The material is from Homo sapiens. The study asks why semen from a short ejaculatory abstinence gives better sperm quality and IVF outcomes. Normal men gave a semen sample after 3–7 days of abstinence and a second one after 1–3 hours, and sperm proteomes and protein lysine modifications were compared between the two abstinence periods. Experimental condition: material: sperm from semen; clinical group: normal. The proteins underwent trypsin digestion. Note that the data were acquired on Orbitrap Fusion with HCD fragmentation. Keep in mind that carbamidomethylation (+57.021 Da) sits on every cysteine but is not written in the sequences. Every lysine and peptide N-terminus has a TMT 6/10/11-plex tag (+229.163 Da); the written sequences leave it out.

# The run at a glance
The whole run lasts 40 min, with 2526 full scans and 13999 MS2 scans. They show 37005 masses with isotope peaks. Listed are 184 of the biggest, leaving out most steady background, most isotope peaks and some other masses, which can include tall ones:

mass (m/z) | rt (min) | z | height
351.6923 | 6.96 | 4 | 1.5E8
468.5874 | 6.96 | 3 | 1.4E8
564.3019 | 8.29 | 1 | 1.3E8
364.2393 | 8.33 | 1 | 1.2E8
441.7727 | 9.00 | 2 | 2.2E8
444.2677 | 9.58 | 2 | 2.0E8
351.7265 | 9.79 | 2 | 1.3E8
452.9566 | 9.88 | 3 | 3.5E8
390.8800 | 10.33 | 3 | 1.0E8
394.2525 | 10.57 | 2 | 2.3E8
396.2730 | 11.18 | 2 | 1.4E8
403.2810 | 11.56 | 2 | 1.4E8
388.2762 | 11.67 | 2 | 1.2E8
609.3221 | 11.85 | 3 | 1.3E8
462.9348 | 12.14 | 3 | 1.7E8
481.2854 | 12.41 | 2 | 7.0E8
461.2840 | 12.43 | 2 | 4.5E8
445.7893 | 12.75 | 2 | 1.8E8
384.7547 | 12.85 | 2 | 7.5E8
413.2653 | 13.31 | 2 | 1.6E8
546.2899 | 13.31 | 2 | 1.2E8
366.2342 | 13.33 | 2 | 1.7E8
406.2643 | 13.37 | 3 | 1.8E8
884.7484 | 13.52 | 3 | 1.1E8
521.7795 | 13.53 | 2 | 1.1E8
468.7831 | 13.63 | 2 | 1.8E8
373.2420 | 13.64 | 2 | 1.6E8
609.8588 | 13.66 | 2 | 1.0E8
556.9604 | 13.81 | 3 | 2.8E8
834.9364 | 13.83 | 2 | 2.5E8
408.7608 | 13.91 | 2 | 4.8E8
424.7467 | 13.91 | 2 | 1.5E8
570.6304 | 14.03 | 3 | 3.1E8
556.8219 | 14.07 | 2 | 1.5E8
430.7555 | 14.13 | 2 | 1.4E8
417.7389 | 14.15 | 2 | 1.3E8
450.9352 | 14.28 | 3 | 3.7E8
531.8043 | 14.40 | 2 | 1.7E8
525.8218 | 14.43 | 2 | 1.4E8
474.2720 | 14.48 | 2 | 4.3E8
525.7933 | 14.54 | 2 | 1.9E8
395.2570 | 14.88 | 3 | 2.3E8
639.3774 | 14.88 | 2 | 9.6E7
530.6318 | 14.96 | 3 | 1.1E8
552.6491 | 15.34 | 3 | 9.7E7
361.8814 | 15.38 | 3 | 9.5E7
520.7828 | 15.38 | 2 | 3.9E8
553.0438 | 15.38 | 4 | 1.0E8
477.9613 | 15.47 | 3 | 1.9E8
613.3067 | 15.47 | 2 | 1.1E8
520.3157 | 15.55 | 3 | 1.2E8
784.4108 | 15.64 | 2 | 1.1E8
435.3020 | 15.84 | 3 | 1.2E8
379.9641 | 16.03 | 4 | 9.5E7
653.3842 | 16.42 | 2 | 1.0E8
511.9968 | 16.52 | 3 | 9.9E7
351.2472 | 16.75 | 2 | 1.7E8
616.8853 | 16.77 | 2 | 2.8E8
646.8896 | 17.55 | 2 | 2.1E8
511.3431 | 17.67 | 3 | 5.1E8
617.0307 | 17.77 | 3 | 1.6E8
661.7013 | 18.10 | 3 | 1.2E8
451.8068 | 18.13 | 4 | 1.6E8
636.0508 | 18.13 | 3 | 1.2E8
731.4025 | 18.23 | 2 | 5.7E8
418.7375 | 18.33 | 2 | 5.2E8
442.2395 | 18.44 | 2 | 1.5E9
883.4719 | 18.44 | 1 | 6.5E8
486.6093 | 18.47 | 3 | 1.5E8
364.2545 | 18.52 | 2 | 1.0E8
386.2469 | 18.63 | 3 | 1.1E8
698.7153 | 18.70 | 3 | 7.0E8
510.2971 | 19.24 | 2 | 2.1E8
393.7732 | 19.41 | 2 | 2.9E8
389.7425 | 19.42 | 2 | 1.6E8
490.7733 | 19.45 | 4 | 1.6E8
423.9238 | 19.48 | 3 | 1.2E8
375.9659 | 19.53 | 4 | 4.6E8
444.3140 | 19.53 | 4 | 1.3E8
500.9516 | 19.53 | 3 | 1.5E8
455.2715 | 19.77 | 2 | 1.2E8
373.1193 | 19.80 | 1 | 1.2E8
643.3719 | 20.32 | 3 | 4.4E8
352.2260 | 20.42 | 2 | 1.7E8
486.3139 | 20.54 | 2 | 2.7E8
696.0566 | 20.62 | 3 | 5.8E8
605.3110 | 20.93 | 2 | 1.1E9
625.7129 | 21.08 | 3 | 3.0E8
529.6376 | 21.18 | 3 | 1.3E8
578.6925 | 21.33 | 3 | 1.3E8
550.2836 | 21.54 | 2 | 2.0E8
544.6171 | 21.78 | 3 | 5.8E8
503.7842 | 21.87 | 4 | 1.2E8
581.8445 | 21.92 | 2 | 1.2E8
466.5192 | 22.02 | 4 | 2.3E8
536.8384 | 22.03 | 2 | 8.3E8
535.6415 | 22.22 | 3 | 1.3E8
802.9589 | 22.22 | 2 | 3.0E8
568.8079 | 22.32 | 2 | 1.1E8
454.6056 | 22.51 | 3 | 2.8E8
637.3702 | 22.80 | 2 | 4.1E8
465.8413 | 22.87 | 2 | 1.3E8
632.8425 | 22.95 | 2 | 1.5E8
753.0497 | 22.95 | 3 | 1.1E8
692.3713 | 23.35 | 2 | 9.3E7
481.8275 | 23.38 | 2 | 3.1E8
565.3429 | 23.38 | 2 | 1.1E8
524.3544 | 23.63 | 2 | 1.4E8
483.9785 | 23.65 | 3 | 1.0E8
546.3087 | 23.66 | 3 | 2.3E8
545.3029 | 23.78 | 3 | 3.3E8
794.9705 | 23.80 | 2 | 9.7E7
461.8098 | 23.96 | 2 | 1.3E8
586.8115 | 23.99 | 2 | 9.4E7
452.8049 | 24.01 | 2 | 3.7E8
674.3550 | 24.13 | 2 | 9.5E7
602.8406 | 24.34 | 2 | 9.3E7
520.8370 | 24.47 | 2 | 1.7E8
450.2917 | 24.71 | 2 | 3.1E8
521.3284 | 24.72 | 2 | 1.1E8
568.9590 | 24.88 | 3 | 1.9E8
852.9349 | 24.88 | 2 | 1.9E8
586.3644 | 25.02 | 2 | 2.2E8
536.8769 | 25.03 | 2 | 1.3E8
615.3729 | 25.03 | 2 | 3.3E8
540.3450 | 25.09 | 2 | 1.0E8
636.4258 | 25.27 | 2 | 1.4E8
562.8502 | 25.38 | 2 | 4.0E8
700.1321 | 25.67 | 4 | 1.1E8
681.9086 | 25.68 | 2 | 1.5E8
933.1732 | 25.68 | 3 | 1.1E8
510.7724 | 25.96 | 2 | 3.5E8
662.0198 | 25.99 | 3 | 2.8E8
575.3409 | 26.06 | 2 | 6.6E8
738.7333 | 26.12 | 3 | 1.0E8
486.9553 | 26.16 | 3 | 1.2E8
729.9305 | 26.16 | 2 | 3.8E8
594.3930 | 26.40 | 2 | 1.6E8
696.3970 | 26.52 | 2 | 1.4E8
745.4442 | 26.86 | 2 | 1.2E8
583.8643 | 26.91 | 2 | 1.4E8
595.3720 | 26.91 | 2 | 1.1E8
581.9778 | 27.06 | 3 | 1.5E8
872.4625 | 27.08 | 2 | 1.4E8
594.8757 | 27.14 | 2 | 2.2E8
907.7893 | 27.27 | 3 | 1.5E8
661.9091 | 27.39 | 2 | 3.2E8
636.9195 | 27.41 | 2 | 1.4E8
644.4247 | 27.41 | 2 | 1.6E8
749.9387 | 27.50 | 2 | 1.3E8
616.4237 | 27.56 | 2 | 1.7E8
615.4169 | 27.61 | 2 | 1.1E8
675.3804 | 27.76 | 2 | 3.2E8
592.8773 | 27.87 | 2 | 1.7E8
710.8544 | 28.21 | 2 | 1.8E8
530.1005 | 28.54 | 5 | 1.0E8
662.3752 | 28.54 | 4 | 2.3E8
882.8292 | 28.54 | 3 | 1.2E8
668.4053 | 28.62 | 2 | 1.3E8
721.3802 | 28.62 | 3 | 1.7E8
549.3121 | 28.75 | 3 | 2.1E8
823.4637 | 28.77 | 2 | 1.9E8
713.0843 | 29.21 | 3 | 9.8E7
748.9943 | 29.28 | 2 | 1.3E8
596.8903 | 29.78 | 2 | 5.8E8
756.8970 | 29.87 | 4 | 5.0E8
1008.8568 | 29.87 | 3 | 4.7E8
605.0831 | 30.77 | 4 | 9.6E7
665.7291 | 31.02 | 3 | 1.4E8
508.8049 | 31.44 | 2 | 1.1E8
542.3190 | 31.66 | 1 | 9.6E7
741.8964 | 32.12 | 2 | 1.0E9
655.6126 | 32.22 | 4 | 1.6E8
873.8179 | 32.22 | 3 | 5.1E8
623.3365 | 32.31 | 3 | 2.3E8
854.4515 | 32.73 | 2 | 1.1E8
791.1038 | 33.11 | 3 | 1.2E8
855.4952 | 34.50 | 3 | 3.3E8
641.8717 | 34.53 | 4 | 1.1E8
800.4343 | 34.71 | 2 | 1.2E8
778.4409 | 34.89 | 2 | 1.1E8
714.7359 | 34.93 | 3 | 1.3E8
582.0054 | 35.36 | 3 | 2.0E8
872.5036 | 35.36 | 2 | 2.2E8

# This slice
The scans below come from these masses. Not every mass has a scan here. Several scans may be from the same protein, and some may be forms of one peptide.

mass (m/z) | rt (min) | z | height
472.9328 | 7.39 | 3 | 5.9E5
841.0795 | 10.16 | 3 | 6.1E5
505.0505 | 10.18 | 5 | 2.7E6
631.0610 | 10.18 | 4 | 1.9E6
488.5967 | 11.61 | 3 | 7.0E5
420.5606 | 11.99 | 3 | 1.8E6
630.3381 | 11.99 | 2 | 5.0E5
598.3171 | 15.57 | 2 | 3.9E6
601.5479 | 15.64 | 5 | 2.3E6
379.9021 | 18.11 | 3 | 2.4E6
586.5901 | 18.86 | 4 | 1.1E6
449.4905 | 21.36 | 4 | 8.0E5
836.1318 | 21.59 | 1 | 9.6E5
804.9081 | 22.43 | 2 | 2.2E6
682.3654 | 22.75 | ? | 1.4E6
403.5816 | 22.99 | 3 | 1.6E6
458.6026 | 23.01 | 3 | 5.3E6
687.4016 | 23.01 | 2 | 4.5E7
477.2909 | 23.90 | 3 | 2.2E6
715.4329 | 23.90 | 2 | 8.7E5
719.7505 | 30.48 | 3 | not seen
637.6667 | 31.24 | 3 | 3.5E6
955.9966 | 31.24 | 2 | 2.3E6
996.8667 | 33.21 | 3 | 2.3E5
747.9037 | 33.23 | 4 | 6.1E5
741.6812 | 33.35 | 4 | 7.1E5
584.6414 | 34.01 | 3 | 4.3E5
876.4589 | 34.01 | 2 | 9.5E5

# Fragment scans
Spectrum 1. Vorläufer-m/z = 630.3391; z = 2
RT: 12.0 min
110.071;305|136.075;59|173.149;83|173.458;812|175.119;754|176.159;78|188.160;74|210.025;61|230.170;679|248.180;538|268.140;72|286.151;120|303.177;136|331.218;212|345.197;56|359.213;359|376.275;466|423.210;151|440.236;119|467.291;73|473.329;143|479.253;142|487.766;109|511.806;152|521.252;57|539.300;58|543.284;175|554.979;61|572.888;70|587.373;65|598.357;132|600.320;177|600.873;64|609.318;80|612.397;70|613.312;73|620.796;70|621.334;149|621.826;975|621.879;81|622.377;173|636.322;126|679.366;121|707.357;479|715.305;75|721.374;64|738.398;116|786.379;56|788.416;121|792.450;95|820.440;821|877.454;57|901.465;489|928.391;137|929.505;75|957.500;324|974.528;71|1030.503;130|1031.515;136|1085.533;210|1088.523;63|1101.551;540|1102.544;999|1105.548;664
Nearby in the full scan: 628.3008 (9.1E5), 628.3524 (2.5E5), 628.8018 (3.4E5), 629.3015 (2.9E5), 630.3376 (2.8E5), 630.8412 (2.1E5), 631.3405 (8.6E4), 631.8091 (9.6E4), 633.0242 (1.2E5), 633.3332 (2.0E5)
Ion assignments: 110.071 -> immonium H; 136.075 -> immonium Y; 175.119 -> y1; 230.170 -> whole tag; 286.151 -> y2-NH3; 303.177 -> y2; 331.218 -> a1; 359.213 -> b1; 423.210 -> y3-NH3; 440.236 -> y3; 479.253 -> b6²⁺; 543.284 -> b7²⁺; 621.334 -> parent-H2O²⁺; 621.826 -> parent-NH3²⁺; 636.322 -> b3; 679.366 -> a4; 707.357 -> b4; 721.374 -> y6-NH3; 738.398 -> y6; 792.450 -> a5; 820.440 -> b5; 901.465 -> y7; 929.505 -> a6; 957.500 -> b6
Top hit: EYNALHQR
Confidence in the match: firm

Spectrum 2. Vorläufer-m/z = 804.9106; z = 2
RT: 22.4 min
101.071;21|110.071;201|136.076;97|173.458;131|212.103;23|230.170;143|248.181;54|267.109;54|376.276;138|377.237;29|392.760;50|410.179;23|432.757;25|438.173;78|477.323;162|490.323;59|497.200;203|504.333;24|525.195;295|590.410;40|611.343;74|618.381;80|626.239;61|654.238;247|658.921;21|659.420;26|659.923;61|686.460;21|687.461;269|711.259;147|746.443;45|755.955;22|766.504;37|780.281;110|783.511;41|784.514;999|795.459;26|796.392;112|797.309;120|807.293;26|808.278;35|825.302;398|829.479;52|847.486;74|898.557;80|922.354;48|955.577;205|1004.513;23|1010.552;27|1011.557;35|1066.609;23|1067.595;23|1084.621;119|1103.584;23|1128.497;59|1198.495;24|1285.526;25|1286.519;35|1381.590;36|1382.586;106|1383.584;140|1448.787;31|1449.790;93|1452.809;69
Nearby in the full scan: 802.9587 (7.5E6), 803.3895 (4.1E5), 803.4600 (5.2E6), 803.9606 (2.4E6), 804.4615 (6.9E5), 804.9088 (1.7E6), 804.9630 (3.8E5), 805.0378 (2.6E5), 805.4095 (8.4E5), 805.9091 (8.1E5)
Ion assignments: -
Top hit: none found

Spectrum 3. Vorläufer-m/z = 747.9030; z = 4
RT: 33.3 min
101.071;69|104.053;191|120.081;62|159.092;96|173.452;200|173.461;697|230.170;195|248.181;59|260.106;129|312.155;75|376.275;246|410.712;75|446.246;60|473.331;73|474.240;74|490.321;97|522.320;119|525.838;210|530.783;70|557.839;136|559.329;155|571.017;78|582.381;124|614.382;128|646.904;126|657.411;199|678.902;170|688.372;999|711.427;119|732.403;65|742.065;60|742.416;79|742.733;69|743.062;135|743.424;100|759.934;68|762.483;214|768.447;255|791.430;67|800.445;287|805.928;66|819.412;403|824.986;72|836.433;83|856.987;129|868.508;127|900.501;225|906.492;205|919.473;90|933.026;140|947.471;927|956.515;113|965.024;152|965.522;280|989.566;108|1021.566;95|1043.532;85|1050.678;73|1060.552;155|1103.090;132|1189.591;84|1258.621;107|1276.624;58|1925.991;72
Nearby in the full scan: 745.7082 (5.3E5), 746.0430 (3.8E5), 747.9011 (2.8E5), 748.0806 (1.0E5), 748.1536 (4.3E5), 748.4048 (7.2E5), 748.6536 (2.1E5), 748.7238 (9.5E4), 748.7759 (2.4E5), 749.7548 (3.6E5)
Ion assignments: 101.071 -> immonium Q; 104.053 -> immonium M; 230.170 -> whole tag; 260.106 -> internal MQ; 376.275 -> y1; 446.246 -> b2; 490.321 -> y4-CH4SO²⁺; 522.320 -> y4²⁺; 525.838 -> y5-CH4SO²⁺; 557.839 -> y5²⁺; 559.329 -> b3; 582.381 -> y6-CH4SO²⁺; 614.382 -> y6²⁺; 646.904 -> y7-CH4SO²⁺; 678.902 -> y7²⁺; 688.372 -> b4; 711.427 -> y8-CH4SO²⁺; 743.424 -> y8²⁺; 768.447 -> y9-CH4SO²⁺; 800.445 -> y9²⁺; 819.412 -> b5; 824.986 -> y10-CH4SO²⁺; 856.987 -> y10²⁺; 868.508 -> y11-CH4SO²⁺; 900.501 -> y11²⁺; 919.473 -> a6; 933.026 -> y12-CH4SO²⁺; 947.471 -> b6; 956.515 -> y12-NH3²⁺; 965.024 -> y12²⁺; 965.522 -> y12²⁺+i; 989.566 -> y13-CH4SO²⁺; 1021.566 -> y13²⁺; 1043.532 -> b7-NH3; 1050.678 -> y5-CH4SO; 1060.552 -> b7; 1189.591 -> b8; 1258.621 -> b9-H2O; 1276.624 -> b9
Top hit: TDLEMQIESLNEELAYM[Oxidation]KK
Confidence in the match: firm

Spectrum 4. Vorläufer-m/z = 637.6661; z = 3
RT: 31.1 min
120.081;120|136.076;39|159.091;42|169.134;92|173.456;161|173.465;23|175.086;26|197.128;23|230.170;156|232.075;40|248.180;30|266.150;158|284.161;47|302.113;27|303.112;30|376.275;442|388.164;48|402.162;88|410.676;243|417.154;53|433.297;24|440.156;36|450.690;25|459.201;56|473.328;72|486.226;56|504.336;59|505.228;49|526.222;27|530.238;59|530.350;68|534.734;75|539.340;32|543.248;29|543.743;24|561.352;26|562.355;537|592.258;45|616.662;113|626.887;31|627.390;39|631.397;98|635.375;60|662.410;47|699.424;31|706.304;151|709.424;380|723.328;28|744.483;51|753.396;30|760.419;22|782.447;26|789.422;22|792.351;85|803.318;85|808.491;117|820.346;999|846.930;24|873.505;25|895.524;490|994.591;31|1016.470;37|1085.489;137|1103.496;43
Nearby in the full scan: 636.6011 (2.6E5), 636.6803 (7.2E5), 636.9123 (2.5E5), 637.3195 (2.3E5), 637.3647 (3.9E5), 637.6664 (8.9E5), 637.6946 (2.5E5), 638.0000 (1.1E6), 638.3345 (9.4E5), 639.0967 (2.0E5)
Ion assignments: 120.081 -> immonium F; 159.091 -> immonium W; 169.134 -> internal PV-CO; 197.128 -> internal PV; 230.170 -> whole tag; 266.150 -> internal PVS-H2O; 284.161 -> internal PVS; 376.275 -> y1; 505.228 -> b2; 562.355 -> y2; 592.258 -> b3; 706.304 -> b4; 709.424 -> y3; 792.351 -> a5; 803.318 -> b5-NH3; 808.491 -> y4; 820.346 -> b5; 895.524 -> y5; 994.591 -> y6; 1016.470 -> b7; 1085.489 -> b8-H2O; 1103.496 -> b8
Top hit: DCSNNPVSVFWK
Confidence in the match: firm

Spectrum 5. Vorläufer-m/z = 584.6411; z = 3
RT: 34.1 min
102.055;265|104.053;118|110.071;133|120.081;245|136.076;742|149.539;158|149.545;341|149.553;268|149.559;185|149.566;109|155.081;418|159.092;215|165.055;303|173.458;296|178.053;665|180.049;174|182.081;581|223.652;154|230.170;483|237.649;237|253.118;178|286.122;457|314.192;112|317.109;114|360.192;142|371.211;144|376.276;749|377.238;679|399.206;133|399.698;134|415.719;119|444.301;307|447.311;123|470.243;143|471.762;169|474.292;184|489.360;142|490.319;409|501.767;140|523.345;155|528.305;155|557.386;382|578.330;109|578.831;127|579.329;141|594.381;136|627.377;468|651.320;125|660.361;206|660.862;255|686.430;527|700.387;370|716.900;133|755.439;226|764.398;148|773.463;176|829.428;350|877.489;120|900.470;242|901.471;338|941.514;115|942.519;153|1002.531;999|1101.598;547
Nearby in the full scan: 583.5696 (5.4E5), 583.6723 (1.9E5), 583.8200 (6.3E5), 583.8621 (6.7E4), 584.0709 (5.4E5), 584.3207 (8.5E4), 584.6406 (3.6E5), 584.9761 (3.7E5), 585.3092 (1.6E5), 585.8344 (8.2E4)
Ion assignments: 102.055 -> immonium E; 104.053 -> immonium M; 136.076 -> immonium Y; 182.081 -> y1; 230.170 -> whole tag; 253.118 -> y2; 286.122 -> internal PGM; 317.109 -> internal SND; 399.206 -> internal PGML; 444.301 -> b2; 470.243 -> internal PGMLA; 557.386 -> b3; 651.320 -> y6; 686.430 -> b4; 773.463 -> b5; 1002.531 -> b7; 1101.598 -> b8
Top hit: TILESNDVPGMLAY
Confidence in the match: firm

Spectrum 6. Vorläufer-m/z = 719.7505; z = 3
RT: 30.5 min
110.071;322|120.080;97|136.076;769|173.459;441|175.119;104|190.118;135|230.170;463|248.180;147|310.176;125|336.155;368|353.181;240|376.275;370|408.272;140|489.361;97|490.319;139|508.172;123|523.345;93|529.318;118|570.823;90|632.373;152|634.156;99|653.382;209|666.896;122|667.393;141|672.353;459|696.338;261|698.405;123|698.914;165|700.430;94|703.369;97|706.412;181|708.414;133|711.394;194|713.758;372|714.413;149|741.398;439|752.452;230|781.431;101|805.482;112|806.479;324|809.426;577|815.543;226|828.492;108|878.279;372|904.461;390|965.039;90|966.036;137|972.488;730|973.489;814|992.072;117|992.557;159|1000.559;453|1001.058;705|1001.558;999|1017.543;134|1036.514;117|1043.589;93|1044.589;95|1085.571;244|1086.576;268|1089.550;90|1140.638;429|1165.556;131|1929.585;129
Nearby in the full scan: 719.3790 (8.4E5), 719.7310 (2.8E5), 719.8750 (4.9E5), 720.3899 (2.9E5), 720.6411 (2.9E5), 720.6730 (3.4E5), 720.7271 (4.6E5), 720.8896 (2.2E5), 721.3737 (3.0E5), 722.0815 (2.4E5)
Ion assignments: -
Top hit: none found

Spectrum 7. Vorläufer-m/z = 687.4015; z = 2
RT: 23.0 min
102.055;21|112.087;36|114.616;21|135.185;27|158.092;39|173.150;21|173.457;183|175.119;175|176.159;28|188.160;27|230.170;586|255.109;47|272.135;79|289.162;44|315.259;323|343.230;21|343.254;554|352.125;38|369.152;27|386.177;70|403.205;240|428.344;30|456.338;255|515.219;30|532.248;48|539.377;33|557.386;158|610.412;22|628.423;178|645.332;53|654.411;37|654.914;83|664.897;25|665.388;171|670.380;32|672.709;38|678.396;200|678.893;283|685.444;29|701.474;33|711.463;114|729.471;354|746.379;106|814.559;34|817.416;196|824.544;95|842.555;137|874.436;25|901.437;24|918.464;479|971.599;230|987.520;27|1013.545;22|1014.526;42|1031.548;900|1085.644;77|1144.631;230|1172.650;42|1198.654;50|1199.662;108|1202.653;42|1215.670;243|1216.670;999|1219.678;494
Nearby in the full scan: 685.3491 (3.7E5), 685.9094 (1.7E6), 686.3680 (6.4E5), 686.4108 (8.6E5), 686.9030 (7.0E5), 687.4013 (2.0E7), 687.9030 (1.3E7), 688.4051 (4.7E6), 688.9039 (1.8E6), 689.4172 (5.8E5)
Ion assignments: 102.055 -> immonium E; 112.087 -> immonium R-NH3; 158.092 -> y1-NH3; 175.119 -> y1; 230.170 -> whole tag; 272.135 -> y2-NH3; 289.162 -> y2; 315.259 -> a1; 343.254 -> b1; 386.177 -> y3-NH3; 403.205 -> y3; 428.344 -> a2; 456.338 -> b2; 515.219 -> y4-NH3; 532.248 -> y4; 539.377 -> b3-H2O; 557.386 -> b3; 610.412 -> b4-H2O; 628.423 -> b4; 645.332 -> y5; 678.396 -> parent-H2O²⁺; 678.893 -> parent-NH3²⁺; 701.474 -> a5; 711.463 -> b5-H2O; 729.471 -> b5; 746.379 -> y6; 814.559 -> a6; 817.416 -> y7; 824.544 -> b6-H2O; 842.555 -> b6; 901.437 -> y8-NH3; 918.464 -> y8; 971.599 -> b7; 1013.545 -> y9-H2O; 1014.526 -> y9-NH3; 1031.548 -> y9; 1085.644 -> b8
Top hit: ILTATIENNR
Confidence in the match: firm

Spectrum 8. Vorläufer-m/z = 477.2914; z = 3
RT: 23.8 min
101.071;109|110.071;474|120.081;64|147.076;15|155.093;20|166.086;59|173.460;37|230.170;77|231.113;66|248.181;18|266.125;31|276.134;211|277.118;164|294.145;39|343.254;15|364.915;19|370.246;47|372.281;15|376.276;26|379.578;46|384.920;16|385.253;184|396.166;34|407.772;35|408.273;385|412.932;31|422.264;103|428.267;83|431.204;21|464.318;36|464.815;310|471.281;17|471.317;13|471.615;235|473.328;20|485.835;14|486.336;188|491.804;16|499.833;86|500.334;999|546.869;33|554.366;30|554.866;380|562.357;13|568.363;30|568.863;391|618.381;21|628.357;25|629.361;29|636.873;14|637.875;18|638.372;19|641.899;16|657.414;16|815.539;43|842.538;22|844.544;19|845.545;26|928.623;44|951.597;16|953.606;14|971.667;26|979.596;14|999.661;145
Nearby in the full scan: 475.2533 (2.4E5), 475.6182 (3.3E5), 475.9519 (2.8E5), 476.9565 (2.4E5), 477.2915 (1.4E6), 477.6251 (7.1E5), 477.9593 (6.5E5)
Ion assignments: 101.071 -> immonium Q; 110.071 -> immonium H; 120.081 -> immonium F; 166.086 -> y1; 230.170 -> whole tag; 266.125 -> internal HQ; 276.134 -> y2-H2O; 277.118 -> y2-NH3; 294.145 -> y2; 343.254 -> b1; 408.273 -> b3²⁺; 431.204 -> y3; 464.815 -> b4²⁺; 471.615 -> parent-NH3³⁺; 500.334 -> b5²⁺; 568.863 -> b6²⁺; 657.414 -> internal KDLA; 815.539 -> b3; 928.623 -> b4; 971.667 -> a5; 999.661 -> b5
Top hit: IKDLAHQF
Confidence in the match: firm

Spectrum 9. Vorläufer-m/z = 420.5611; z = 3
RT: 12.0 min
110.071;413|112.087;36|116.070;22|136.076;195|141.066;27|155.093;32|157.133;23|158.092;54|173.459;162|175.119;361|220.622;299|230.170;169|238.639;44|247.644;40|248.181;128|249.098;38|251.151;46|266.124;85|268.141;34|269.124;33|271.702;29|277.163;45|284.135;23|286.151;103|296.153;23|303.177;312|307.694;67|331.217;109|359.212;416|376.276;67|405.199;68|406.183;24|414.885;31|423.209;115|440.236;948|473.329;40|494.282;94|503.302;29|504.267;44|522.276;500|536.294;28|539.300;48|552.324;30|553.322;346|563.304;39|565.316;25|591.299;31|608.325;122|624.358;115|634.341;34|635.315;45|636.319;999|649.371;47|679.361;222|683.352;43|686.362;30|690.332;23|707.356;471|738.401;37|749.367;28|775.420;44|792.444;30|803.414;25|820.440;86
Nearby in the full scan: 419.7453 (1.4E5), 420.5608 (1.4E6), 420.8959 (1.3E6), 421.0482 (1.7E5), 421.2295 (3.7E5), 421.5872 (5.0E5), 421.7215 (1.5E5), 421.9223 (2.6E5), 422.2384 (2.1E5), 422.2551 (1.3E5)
The same neutral mass as scan 1, in a different charge state and at about the same time. Shared peaks include scan 1's b1, b3, b4, b5, y1, y2, y3 and y6.
Ion assignments: 110.071 -> immonium H; 112.087 -> immonium R-NH3; 136.076 -> immonium Y; 158.092 -> y1-NH3; 175.119 -> y1; 220.622 -> y3²⁺; 230.170 -> whole tag; 251.151 -> internal LH; 266.124 -> internal HQ; 277.163 -> y4²⁺; 286.151 -> y2-NH3; 303.177 -> y2; 331.217 -> a1; 359.212 -> b1; 414.885 -> parent-NH3³⁺; 423.209 -> y3-NH3; 440.236 -> y3; 494.282 -> a2; 504.267 -> b2-H2O; 522.276 -> b2; 536.294 -> y4-NH3; 553.322 -> y4; 608.325 -> a3; 624.358 -> y5; 636.319 -> b3; 679.361 -> a4; 690.332 -> b4-NH3; 707.356 -> b4; 738.401 -> y6; 792.444 -> a5; 803.414 -> b5-NH3; 820.440 -> b5
Top hit: EYNALHQR
Confidence in the match: firm

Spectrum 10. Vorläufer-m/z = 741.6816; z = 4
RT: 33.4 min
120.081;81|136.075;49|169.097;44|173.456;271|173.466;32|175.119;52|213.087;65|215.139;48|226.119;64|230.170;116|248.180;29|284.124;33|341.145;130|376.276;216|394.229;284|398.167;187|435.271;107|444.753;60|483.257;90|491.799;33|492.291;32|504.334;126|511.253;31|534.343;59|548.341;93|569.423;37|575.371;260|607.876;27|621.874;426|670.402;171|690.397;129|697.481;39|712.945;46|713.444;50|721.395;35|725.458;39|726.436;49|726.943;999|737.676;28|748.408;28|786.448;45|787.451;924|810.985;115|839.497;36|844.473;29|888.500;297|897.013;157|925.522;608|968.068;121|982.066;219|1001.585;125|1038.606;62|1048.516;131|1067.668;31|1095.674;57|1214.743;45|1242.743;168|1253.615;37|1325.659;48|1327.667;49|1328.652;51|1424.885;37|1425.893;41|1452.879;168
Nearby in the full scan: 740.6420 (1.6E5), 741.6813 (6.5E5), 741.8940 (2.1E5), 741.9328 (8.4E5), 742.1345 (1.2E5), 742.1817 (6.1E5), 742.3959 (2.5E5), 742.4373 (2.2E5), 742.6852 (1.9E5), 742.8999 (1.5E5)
Ion assignments: 120.081 -> immonium F; 169.097 -> internal PA; 213.087 -> internal PD; 215.139 -> internal LT; 226.119 -> internal PAG; 230.170 -> whole tag; 284.124 -> internal PDA; 341.145 -> internal PAGD; 376.276 -> y1; 394.229 -> y5²⁺; 398.167 -> internal PAGDG; 444.753 -> y6²⁺; 491.799 -> b7²⁺; 492.291 -> y7-H2O²⁺; 504.334 -> y2; 511.253 -> internal PAGDGL; 548.341 -> b8²⁺; 575.371 -> y3; 621.874 -> b9²⁺; 670.402 -> b10²⁺; 690.397 -> y4; 725.458 -> b4; 726.943 -> b11²⁺; 787.451 -> y5; 810.985 -> b13²⁺; 839.497 -> b14²⁺; 888.500 -> y6; 897.013 -> b15²⁺; 925.522 -> b16²⁺; 982.066 -> b17²⁺; 1001.585 -> y7; 1038.606 -> b18²⁺; 1095.674 -> b8; 1214.743 -> a9; 1242.743 -> b9; 1424.885 -> a11; 1425.893 -> a11+i; 1452.879 -> b11
Top hit: ERPISLGIFPLPAGDGLLTPDAQK
Confidence in the match: firm

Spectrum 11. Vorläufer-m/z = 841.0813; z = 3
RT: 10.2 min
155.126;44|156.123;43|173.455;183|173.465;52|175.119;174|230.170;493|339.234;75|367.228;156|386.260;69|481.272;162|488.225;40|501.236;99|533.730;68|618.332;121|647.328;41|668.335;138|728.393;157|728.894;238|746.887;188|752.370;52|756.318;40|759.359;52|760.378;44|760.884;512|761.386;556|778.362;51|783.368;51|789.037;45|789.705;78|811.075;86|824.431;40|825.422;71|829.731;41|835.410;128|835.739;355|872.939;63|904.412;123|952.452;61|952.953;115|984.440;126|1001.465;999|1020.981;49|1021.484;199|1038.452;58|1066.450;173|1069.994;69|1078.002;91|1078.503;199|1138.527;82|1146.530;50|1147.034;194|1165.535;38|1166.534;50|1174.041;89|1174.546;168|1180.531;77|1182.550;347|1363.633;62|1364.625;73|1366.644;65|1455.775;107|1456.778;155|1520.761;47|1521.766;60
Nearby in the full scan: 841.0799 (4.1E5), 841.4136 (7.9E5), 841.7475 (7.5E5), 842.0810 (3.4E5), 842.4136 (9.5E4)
Ion assignments: 175.119 -> y1; 230.170 -> whole tag; 339.234 -> a1; 367.228 -> b1; 481.272 -> b2; 501.236 -> y8²⁺; 533.730 -> b6²⁺; 618.332 -> b3; 647.328 -> y5; 728.393 -> y10²⁺; 728.894 -> y10²⁺+i; 752.370 -> b8-NH3²⁺; 756.318 -> internal PPCCIQ; 760.884 -> b8²⁺; 761.386 -> b8²⁺+i; 778.362 -> b4; 835.410 -> parent-NH3³⁺; 835.739 -> parent-NH3³⁺+i; 904.412 -> y7; 952.452 -> y13²⁺; 952.953 -> y13²⁺+i; 984.440 -> y8-NH3; 1001.465 -> y8; 1020.981 -> y14²⁺; 1038.452 -> a6; 1066.450 -> b6; 1078.002 -> y15²⁺; 1078.503 -> y15²⁺+i; 1165.535 -> b15-NH3²⁺; 1455.775 -> y10; 1456.778 -> y10+i; 1520.761 -> b8; 1521.766 -> b8+i
Top hit: HNHCCQPKPPCCIQAR
Confidence in the match: firm

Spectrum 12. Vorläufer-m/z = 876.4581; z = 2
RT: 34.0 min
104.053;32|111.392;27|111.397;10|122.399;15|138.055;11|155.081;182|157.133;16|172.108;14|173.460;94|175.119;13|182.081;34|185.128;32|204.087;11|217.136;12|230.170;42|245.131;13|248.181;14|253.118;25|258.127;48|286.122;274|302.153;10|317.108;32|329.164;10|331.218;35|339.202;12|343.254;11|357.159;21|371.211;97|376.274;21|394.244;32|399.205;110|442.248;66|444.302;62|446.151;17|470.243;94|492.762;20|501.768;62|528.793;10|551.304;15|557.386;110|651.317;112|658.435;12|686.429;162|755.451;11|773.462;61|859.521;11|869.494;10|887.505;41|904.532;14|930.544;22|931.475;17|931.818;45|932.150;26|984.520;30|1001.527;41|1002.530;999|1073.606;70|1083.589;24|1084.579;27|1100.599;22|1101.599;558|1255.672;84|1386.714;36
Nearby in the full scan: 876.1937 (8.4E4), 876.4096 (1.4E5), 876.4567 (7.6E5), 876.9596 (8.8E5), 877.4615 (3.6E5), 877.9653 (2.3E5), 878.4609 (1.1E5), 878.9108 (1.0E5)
Same neutral mass as scan 5, at another charge and at about the same time. Recurring here: scan 5's b3, b4, b5, b7, b8, y1, y2 and y6.
Ion assignments: 104.053 -> immonium M; 155.081 -> internal PG; 157.133 -> internal LA-CO; 182.081 -> y1; 185.128 -> internal LA; 217.136 -> internal ML-CO; 230.170 -> whole tag; 245.131 -> internal ML; 253.118 -> y2; 286.122 -> internal PGM; 302.153 -> internal GML; 317.108 -> internal SND; 331.218 -> b1; 399.205 -> internal PGML; 444.302 -> b2; 446.151 -> internal ESND; 470.243 -> internal PGMLA; 557.386 -> b3; 651.317 -> y6; 658.435 -> a4; 686.429 -> b4; 755.451 -> b5-H2O; 773.462 -> b5; 869.494 -> b6-H2O; 887.505 -> b6; 984.520 -> b7-H2O; 1002.530 -> b7; 1073.606 -> a8; 1083.589 -> b8-H2O; 1084.579 -> b8-NH3; 1101.599 -> b8; 1255.672 -> b10; 1386.714 -> b11
Top hit: TILESNDVPGMLAY
Confidence in the match: firm

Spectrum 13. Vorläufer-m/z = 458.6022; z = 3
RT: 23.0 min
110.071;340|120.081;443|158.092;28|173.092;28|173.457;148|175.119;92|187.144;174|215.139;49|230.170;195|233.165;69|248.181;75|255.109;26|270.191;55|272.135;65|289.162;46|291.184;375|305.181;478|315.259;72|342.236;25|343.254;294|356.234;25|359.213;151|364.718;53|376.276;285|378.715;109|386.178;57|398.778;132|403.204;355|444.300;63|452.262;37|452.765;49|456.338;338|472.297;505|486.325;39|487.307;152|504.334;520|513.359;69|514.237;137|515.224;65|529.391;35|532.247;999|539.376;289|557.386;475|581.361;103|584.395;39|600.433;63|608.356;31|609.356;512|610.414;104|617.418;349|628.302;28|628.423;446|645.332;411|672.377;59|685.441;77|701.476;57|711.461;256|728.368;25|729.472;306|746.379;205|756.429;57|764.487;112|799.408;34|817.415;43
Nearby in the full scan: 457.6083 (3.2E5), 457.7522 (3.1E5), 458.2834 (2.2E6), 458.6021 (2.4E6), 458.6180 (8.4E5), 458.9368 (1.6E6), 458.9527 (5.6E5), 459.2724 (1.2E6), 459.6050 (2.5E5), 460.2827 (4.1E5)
Same neutral mass as scan 7, at another charge and at about the same time. Recurring here: that scan's b5, y1, y2, y3, y4, y5, y6 and y7.
Ion assignments: 158.092 -> y1-NH3; 173.092 -> internal TA; 175.119 -> y1; 187.144 -> internal LT-CO; 215.139 -> internal LT; 230.170 -> whole tag; 272.135 -> y2-NH3; 289.162 -> y2; 315.259 -> a1; 343.254 -> b1; 386.178 -> y3-NH3; 403.204 -> y3; 456.338 -> b2; 514.237 -> y4-H2O; 515.224 -> y4-NH3; 529.391 -> a3; 532.247 -> y4; 539.376 -> b3-H2O; 557.386 -> b3; 600.433 -> a4; 610.414 -> b4-H2O; 628.302 -> y5-NH3; 628.423 -> b4; 645.332 -> y5; 701.476 -> a5; 711.461 -> b5-H2O; 728.368 -> y6-H2O; 729.472 -> b5; 746.379 -> y6; 799.408 -> y7-H2O; 817.415 -> y7
Top hit: ILTATIENNR
Confidence in the match: firm
Apparently also in the isolation window: ELHFLQK [z=3] - 376.276 -> y1; 472.297 -> b2; 504.334 -> y2; 609.356 -> b3; 617.418 -> y3; 756.429 -> b4; 764.487 -> y4

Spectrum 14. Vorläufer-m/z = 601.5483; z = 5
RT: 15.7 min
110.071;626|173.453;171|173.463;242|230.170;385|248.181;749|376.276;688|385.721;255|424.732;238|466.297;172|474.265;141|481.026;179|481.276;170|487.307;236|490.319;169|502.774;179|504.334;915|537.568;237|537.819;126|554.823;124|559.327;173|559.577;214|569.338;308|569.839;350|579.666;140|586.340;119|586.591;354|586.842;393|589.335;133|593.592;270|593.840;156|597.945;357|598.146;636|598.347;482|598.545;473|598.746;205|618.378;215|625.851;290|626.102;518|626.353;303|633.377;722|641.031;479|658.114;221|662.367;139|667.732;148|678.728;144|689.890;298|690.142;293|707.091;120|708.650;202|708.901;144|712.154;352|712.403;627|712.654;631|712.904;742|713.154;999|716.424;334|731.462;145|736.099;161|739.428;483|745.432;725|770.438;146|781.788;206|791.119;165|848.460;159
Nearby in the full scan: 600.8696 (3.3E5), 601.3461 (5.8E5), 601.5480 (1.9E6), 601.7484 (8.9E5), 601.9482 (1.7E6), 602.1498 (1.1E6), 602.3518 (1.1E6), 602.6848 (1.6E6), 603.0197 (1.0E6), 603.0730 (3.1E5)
Ion assignments: -
Top hit: none found

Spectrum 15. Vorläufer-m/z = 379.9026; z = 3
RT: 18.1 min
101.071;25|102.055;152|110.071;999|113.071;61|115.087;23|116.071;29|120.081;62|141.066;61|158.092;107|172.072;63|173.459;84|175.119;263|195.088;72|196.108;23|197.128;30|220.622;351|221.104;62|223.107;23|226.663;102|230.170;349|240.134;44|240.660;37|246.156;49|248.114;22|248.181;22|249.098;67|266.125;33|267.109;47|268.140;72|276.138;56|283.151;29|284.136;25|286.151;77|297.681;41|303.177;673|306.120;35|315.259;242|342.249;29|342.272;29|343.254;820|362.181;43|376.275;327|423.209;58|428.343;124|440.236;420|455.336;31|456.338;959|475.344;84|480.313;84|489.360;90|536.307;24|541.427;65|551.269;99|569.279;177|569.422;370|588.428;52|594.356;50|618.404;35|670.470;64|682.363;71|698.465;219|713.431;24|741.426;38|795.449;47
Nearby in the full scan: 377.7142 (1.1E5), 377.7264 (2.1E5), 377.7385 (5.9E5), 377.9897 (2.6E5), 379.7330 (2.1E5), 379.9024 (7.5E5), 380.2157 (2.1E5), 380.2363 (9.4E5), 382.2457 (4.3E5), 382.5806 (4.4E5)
Ion assignments: 102.055 -> immonium E; 110.071 -> immonium H; 158.092 -> y1-NH3; 175.119 -> y1; 195.088 -> internal HG; 220.622 -> y4²⁺; 230.170 -> whole tag; 246.156 -> y2; 249.098 -> internal EH-H2O; 266.125 -> internal HGA; 267.109 -> internal EH; 276.138 -> y5-H2O²⁺; 286.151 -> y3-NH3; 303.177 -> y3; 315.259 -> a1; 343.254 -> b1; 423.209 -> y4-NH3; 428.343 -> a2; 440.236 -> y4; 456.338 -> b2; 541.427 -> a3; 551.269 -> y5-H2O; 569.279 -> y5; 569.422 -> b3; 670.470 -> a4; 682.363 -> y6; 698.465 -> b4; 795.449 -> y7
Top hit: LLLEHGAR
Confidence in the match: firm

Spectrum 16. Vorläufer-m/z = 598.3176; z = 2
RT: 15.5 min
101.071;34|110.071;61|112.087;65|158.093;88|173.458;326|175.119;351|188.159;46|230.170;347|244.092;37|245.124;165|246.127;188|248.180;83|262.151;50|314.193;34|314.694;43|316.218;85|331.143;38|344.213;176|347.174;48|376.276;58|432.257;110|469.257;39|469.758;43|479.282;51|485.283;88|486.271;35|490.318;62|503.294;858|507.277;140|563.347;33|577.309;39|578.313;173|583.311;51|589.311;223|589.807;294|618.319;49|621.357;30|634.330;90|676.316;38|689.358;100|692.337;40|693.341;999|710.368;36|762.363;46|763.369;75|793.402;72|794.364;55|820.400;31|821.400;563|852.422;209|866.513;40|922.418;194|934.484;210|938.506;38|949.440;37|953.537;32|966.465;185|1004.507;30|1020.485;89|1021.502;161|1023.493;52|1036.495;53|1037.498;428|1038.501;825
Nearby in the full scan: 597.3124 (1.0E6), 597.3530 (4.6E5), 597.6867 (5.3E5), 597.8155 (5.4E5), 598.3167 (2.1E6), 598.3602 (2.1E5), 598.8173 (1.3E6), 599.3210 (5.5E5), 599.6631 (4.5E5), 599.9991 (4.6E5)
Ion assignments: 101.071 -> immonium Q; 112.087 -> immonium R-NH3; 158.093 -> y1-NH3; 175.119 -> y1; 230.170 -> whole tag; 244.092 -> internal DQ; 245.124 -> y2-NH3; 262.151 -> y2; 316.218 -> a1; 344.213 -> b1; 479.282 -> a2; 485.283 -> y4-H2O; 486.271 -> y4-NH3; 503.294 -> y4; 507.277 -> b2; 578.313 -> b3; 589.311 -> parent-H2O²⁺; 589.807 -> parent-NH3²⁺; 618.319 -> y5; 676.316 -> b4-NH3; 689.358 -> y6; 693.341 -> b4; 793.402 -> a5; 821.400 -> b5; 852.422 -> y7; 934.484 -> b6
Top hit: NYADQISR
Confidence in the match: firm

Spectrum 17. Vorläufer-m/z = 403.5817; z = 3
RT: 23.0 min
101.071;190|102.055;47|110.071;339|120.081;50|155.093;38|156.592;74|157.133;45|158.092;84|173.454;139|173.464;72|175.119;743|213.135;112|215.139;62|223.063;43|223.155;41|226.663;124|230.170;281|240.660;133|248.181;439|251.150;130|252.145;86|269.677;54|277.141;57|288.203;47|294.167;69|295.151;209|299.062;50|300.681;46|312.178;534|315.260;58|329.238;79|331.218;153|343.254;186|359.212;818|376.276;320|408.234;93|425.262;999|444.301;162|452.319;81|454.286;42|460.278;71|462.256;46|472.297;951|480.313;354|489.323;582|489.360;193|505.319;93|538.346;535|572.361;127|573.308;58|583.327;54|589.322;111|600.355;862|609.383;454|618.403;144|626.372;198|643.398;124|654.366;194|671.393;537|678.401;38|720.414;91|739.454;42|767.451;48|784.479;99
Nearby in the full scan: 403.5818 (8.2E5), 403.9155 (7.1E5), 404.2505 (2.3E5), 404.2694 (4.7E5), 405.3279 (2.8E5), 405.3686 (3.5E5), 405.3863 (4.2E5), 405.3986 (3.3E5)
Ion assignments: 101.071 -> immonium Q; 102.055 -> immonium E; 110.071 -> immonium H; 156.592 -> y2²⁺; 158.092 -> y1-NH3; 175.119 -> y1; 213.135 -> y3²⁺; 223.155 -> internal LH-CO; 230.170 -> whole tag; 251.150 -> internal LH; 269.677 -> y4²⁺; 294.167 -> y2-H2O; 295.151 -> y2-NH3; 312.178 -> y2; 331.218 -> a1; 359.212 -> b1; 408.234 -> y3-NH3; 425.262 -> y3; 444.301 -> a2; 454.286 -> b2-H2O; 472.297 -> b2; 538.346 -> y4; 572.361 -> a3; 583.327 -> b3-NH3; 600.355 -> b3; 609.383 -> y5; 643.398 -> a4; 654.366 -> b4-NH3; 671.393 -> b4; 720.414 -> y6-NH3; 767.451 -> b5-NH3; 784.479 -> b5
Top hit: ELQALLHR
Confidence in the match: firm

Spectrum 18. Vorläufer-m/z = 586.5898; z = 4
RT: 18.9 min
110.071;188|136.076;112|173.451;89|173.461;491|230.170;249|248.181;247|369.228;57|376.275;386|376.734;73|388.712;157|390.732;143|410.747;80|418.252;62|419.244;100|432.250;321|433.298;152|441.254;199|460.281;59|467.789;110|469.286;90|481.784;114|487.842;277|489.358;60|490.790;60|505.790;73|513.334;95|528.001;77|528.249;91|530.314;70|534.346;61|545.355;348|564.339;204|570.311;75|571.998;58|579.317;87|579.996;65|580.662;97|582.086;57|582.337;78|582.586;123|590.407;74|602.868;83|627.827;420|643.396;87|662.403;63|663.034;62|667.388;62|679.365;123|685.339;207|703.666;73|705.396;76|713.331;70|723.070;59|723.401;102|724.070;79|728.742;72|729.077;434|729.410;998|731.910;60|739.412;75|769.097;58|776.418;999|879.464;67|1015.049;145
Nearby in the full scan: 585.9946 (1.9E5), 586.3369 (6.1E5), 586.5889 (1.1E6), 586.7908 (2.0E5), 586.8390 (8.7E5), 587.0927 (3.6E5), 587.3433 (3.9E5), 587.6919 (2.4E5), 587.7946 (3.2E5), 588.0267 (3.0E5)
Ion assignments: 136.076 -> immonium Y; 230.170 -> whole tag; 376.275 -> y1; 487.842 -> y4²⁺; 505.790 -> b4²⁺; 545.355 -> y5²⁺; 570.311 -> b5²⁺; 582.086 -> parent-H2O⁴⁺; 582.337 -> parent-NH3⁴⁺; 582.586 -> parent-NH3⁴⁺+i; 602.868 -> y6²⁺; 627.827 -> b6²⁺; 667.388 -> y7²⁺; 685.339 -> b7²⁺; 723.401 -> y8-NH3²⁺; 731.910 -> y8²⁺
Top hit: KYMEEN[Deamidated]DQLKK
Confidence in the match: firm

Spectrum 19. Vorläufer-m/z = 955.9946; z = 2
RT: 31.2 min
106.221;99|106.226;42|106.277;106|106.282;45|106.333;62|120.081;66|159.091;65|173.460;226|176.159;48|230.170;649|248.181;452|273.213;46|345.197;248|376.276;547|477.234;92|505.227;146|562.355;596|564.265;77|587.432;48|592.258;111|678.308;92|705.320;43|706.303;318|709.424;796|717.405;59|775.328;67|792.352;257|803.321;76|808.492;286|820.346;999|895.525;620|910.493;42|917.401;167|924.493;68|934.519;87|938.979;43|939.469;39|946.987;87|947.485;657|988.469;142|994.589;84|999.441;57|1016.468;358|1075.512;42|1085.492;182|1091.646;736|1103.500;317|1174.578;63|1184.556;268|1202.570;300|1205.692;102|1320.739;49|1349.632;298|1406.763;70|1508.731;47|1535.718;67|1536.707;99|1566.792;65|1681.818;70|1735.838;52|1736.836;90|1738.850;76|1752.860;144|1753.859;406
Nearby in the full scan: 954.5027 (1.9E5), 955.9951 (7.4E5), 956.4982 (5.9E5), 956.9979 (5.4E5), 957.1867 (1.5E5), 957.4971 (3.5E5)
The same neutral mass as scan 4, at another charge and at about the same time. Shared peaks include that scan's b7, b8, y1, y2, y3, y4, y5 and y6.
Ion assignments: 120.081 -> immonium F; 159.091 -> immonium W; 230.170 -> whole tag; 345.197 -> b1; 376.276 -> y1; 477.234 -> a2; 505.227 -> b2; 562.355 -> y2; 564.265 -> a3; 592.258 -> b3; 678.308 -> a4; 706.303 -> b4; 709.424 -> y3; 792.352 -> a5; 803.321 -> b5-NH3; 808.492 -> y4; 820.346 -> b5; 895.525 -> y5; 917.401 -> b6; 946.987 -> parent-H2O²⁺; 947.485 -> parent-NH3²⁺; 988.469 -> a7; 994.589 -> y6; 999.441 -> b7-NH3; 1016.468 -> b7; 1085.492 -> b8-H2O; 1091.646 -> y7; 1103.500 -> b8; 1174.578 -> a9; 1184.556 -> b9-H2O; 1202.570 -> b9; 1205.692 -> y8; 1349.632 -> b10; 1406.763 -> y10; 1535.718 -> b11; 1566.792 -> y11
Top hit: DCSNNPVSVFWK
Confidence in the match: firm

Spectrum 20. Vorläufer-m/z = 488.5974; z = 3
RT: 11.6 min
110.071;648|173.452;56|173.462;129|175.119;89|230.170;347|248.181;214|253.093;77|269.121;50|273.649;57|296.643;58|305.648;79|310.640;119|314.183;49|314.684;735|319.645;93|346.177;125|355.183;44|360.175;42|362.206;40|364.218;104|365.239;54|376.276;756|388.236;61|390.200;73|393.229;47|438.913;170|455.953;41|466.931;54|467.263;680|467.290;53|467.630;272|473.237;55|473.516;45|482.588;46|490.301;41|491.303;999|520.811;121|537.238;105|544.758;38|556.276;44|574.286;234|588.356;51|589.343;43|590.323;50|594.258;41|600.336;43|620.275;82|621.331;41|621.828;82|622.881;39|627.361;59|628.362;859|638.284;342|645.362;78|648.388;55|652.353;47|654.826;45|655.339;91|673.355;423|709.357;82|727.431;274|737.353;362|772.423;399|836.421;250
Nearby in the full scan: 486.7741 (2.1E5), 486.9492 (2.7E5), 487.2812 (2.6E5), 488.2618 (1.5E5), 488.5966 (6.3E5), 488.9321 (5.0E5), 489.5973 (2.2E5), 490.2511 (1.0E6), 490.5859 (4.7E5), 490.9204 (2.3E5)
Ion assignments: 110.071 -> immonium H; 230.170 -> whole tag; 253.093 -> internal HD; 314.684 -> y3²⁺; 362.206 -> a1; 364.218 -> y4²⁺; 376.276 -> y1; 390.200 -> b1; 467.263 -> parent-CH4SO³⁺; 473.237 -> b2-CH4SO; 482.588 -> parent-H2O³⁺; 491.303 -> y2; 537.238 -> b2; 544.758 -> b7²⁺; 574.286 -> b3-CH4SO; 620.275 -> b3-H2O; 628.362 -> y3; 638.284 -> b3; 673.355 -> b4-CH4SO; 709.357 -> a4; 727.431 -> y4; 737.353 -> b4; 772.423 -> b5-CH4SO; 836.421 -> b5
Top hit: CM[Oxidation]TVVHDK
Confidence in the match: firm

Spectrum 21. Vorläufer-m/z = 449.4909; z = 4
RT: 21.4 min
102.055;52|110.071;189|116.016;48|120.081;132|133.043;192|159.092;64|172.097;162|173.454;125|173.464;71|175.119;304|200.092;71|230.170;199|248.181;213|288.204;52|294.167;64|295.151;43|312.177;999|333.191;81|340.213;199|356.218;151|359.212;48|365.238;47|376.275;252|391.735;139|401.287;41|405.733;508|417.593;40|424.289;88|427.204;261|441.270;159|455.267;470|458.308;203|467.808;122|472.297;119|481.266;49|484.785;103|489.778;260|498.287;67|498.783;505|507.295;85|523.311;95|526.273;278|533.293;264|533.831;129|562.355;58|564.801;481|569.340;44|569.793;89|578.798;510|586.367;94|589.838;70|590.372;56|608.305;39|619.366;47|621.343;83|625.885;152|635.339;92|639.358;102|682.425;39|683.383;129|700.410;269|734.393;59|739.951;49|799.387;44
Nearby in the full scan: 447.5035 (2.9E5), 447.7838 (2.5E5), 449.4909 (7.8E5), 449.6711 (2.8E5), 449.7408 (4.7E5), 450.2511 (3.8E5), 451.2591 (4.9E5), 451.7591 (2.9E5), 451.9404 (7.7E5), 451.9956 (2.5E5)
Ion assignments: -
Top hit: none found

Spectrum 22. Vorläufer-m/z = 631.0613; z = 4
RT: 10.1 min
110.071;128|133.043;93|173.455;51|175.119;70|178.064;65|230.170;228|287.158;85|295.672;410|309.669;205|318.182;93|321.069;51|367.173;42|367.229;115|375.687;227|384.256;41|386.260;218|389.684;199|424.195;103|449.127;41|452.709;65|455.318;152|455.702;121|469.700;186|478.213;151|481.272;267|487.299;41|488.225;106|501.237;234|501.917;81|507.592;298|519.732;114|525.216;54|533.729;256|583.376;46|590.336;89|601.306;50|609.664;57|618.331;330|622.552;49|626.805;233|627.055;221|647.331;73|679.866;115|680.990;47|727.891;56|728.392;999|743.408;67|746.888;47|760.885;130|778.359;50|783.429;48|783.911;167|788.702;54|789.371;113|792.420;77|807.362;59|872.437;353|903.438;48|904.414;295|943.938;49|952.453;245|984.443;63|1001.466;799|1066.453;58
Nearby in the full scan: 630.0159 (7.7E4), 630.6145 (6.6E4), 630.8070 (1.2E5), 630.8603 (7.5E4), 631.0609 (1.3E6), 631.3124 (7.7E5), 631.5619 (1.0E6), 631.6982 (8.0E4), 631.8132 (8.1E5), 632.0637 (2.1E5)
Same neutral mass as scan 11, at another charge and at about the same time. The peaks in common include that scan's b8²⁺, y1, y5, y7, y8, y8²⁺, y10²⁺ and y13²⁺.
Ion assignments: 110.071 -> immonium H; 133.043 -> immonium C(cam); 175.119 -> y1; 230.170 -> whole tag; 309.669 -> b3²⁺; 321.069 -> internal CC; 367.229 -> b1; 389.684 -> b4²⁺; 449.127 -> internal CCQ; 452.709 -> y7²⁺; 455.318 -> internal PK; 469.700 -> b5²⁺; 481.272 -> b2; 487.299 -> y4; 501.237 -> y8²⁺; 507.592 -> b8³⁺; 525.216 -> b6-NH3²⁺; 533.729 -> b6²⁺; 583.376 -> internal QPK; 590.336 -> a3; 601.306 -> b3-NH3; 618.331 -> b3; 626.805 -> parent-NH3⁴⁺; 627.055 -> parent-NH3⁴⁺+i; 647.331 -> y5; 679.866 -> y9²⁺; 680.990 -> y14³⁺; 728.392 -> y10²⁺; 743.408 -> internal CQPK; 760.885 -> b8²⁺; 778.359 -> b4; 783.911 -> y11-NH3²⁺; 792.420 -> y11²⁺; 807.362 -> y6; 872.437 -> y12²⁺; 904.414 -> y7; 943.938 -> y13-NH3²⁺; 952.453 -> y13²⁺; 984.443 -> y8-NH3; 1001.466 -> y8; 1066.453 -> b6
Top hit: HNHCCQPKPPCCIQAR
Confidence in the match: firm

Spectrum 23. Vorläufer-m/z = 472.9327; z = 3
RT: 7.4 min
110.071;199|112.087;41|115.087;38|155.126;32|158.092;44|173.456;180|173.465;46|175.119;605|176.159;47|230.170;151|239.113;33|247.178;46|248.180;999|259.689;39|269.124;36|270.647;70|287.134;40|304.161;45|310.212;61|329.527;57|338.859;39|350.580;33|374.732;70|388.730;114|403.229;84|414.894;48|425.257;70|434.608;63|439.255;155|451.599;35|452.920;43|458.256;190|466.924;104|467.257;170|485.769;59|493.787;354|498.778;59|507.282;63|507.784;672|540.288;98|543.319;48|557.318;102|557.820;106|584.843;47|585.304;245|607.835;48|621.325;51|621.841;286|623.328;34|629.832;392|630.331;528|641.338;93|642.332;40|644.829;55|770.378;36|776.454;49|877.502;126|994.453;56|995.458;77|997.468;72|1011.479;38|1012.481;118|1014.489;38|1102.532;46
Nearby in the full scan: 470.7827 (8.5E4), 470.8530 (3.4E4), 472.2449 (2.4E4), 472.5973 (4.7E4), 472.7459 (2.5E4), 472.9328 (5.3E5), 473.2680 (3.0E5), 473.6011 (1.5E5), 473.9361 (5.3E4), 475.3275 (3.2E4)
Ion assignments: -
Top hit: no peptide assigned

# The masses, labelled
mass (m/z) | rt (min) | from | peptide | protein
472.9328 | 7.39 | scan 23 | unknown | -
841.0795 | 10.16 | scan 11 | HNHCCQPKPPCCIQAR | SMCP
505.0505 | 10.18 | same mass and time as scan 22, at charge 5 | HNHCCQPKPPCCIQAR | SMCP
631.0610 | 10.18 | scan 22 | HNHCCQPKPPCCIQAR | SMCP
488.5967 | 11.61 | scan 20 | CM[Oxidation]TVVHDK | SPAG9
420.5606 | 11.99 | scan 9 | EYNALHQR | SPAG9 (or a close relative)
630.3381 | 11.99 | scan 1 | EYNALHQR | SPAG9 (or a close relative)
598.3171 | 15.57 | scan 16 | NYADQISR | SPAG9 (or a close relative)
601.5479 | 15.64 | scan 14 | unknown | -
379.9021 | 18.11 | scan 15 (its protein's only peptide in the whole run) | LLLEHGAR | ANKMY1 (rests on one peptide)
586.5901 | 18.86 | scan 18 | KYMEEN[Deamidated]DQLKK | BCAP31
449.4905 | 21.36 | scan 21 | unknown | -
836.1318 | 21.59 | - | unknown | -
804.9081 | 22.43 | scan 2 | unknown | -
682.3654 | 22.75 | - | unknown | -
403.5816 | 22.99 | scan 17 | ELQALLHR | MAP3K5
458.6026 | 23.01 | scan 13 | ILTATIENNR | KRT13 (or a close relative), a contaminant
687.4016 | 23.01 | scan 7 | ILTATIENNR | KRT13 (or a close relative), a contaminant
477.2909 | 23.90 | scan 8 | IKDLAHQF | CD38
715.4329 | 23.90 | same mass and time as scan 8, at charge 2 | IKDLAHQF | CD38
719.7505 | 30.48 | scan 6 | unknown | -
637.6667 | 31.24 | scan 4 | DCSNNPVSVFWK | CD38
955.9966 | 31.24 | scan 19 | DCSNNPVSVFWK | CD38
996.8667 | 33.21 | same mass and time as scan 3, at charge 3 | TDLEMQIESLNEELAYM[Oxidation]KK | KRT13 (or a close relative), a contaminant
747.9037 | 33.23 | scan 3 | TDLEMQIESLNEELAYM[Oxidation]KK | KRT13 (or a close relative), a contaminant
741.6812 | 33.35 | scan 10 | ERPISLGIFPLPAGDGLLTPDAQK | SPAG9
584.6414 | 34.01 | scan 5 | TILESNDVPGMLAY | PSMD1
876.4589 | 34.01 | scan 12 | TILESNDVPGMLAY | PSMD1

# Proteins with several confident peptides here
- Scans 1, 9, 10, 16 and 20: 4 peptides of C-Jun-amino-terminal kinase-interacting protein 4 (SPAG9, O60271). These scans cover residues 137-144, 155-162, 199-222 and 1052-1059 of its 1321 residues. 2 of the peptides could also come from a close relative.
- Scans 3, 7 and 13: 2 peptides of Keratin, type I cytoskeletal 13 (KRT13, P13646), a common contaminant. These scans cover residues 166-175 and 223-241 of its 458 residues. 1 of the peptides could also come from a close relative.
- Scans 4, 8 and 19: 2 peptides of ADP-ribosyl cyclase/cyclic ADP-ribose hydrolase 1 (CD38, P28907). These scans cover residues 128-135 and 179-190 of its 300 residues.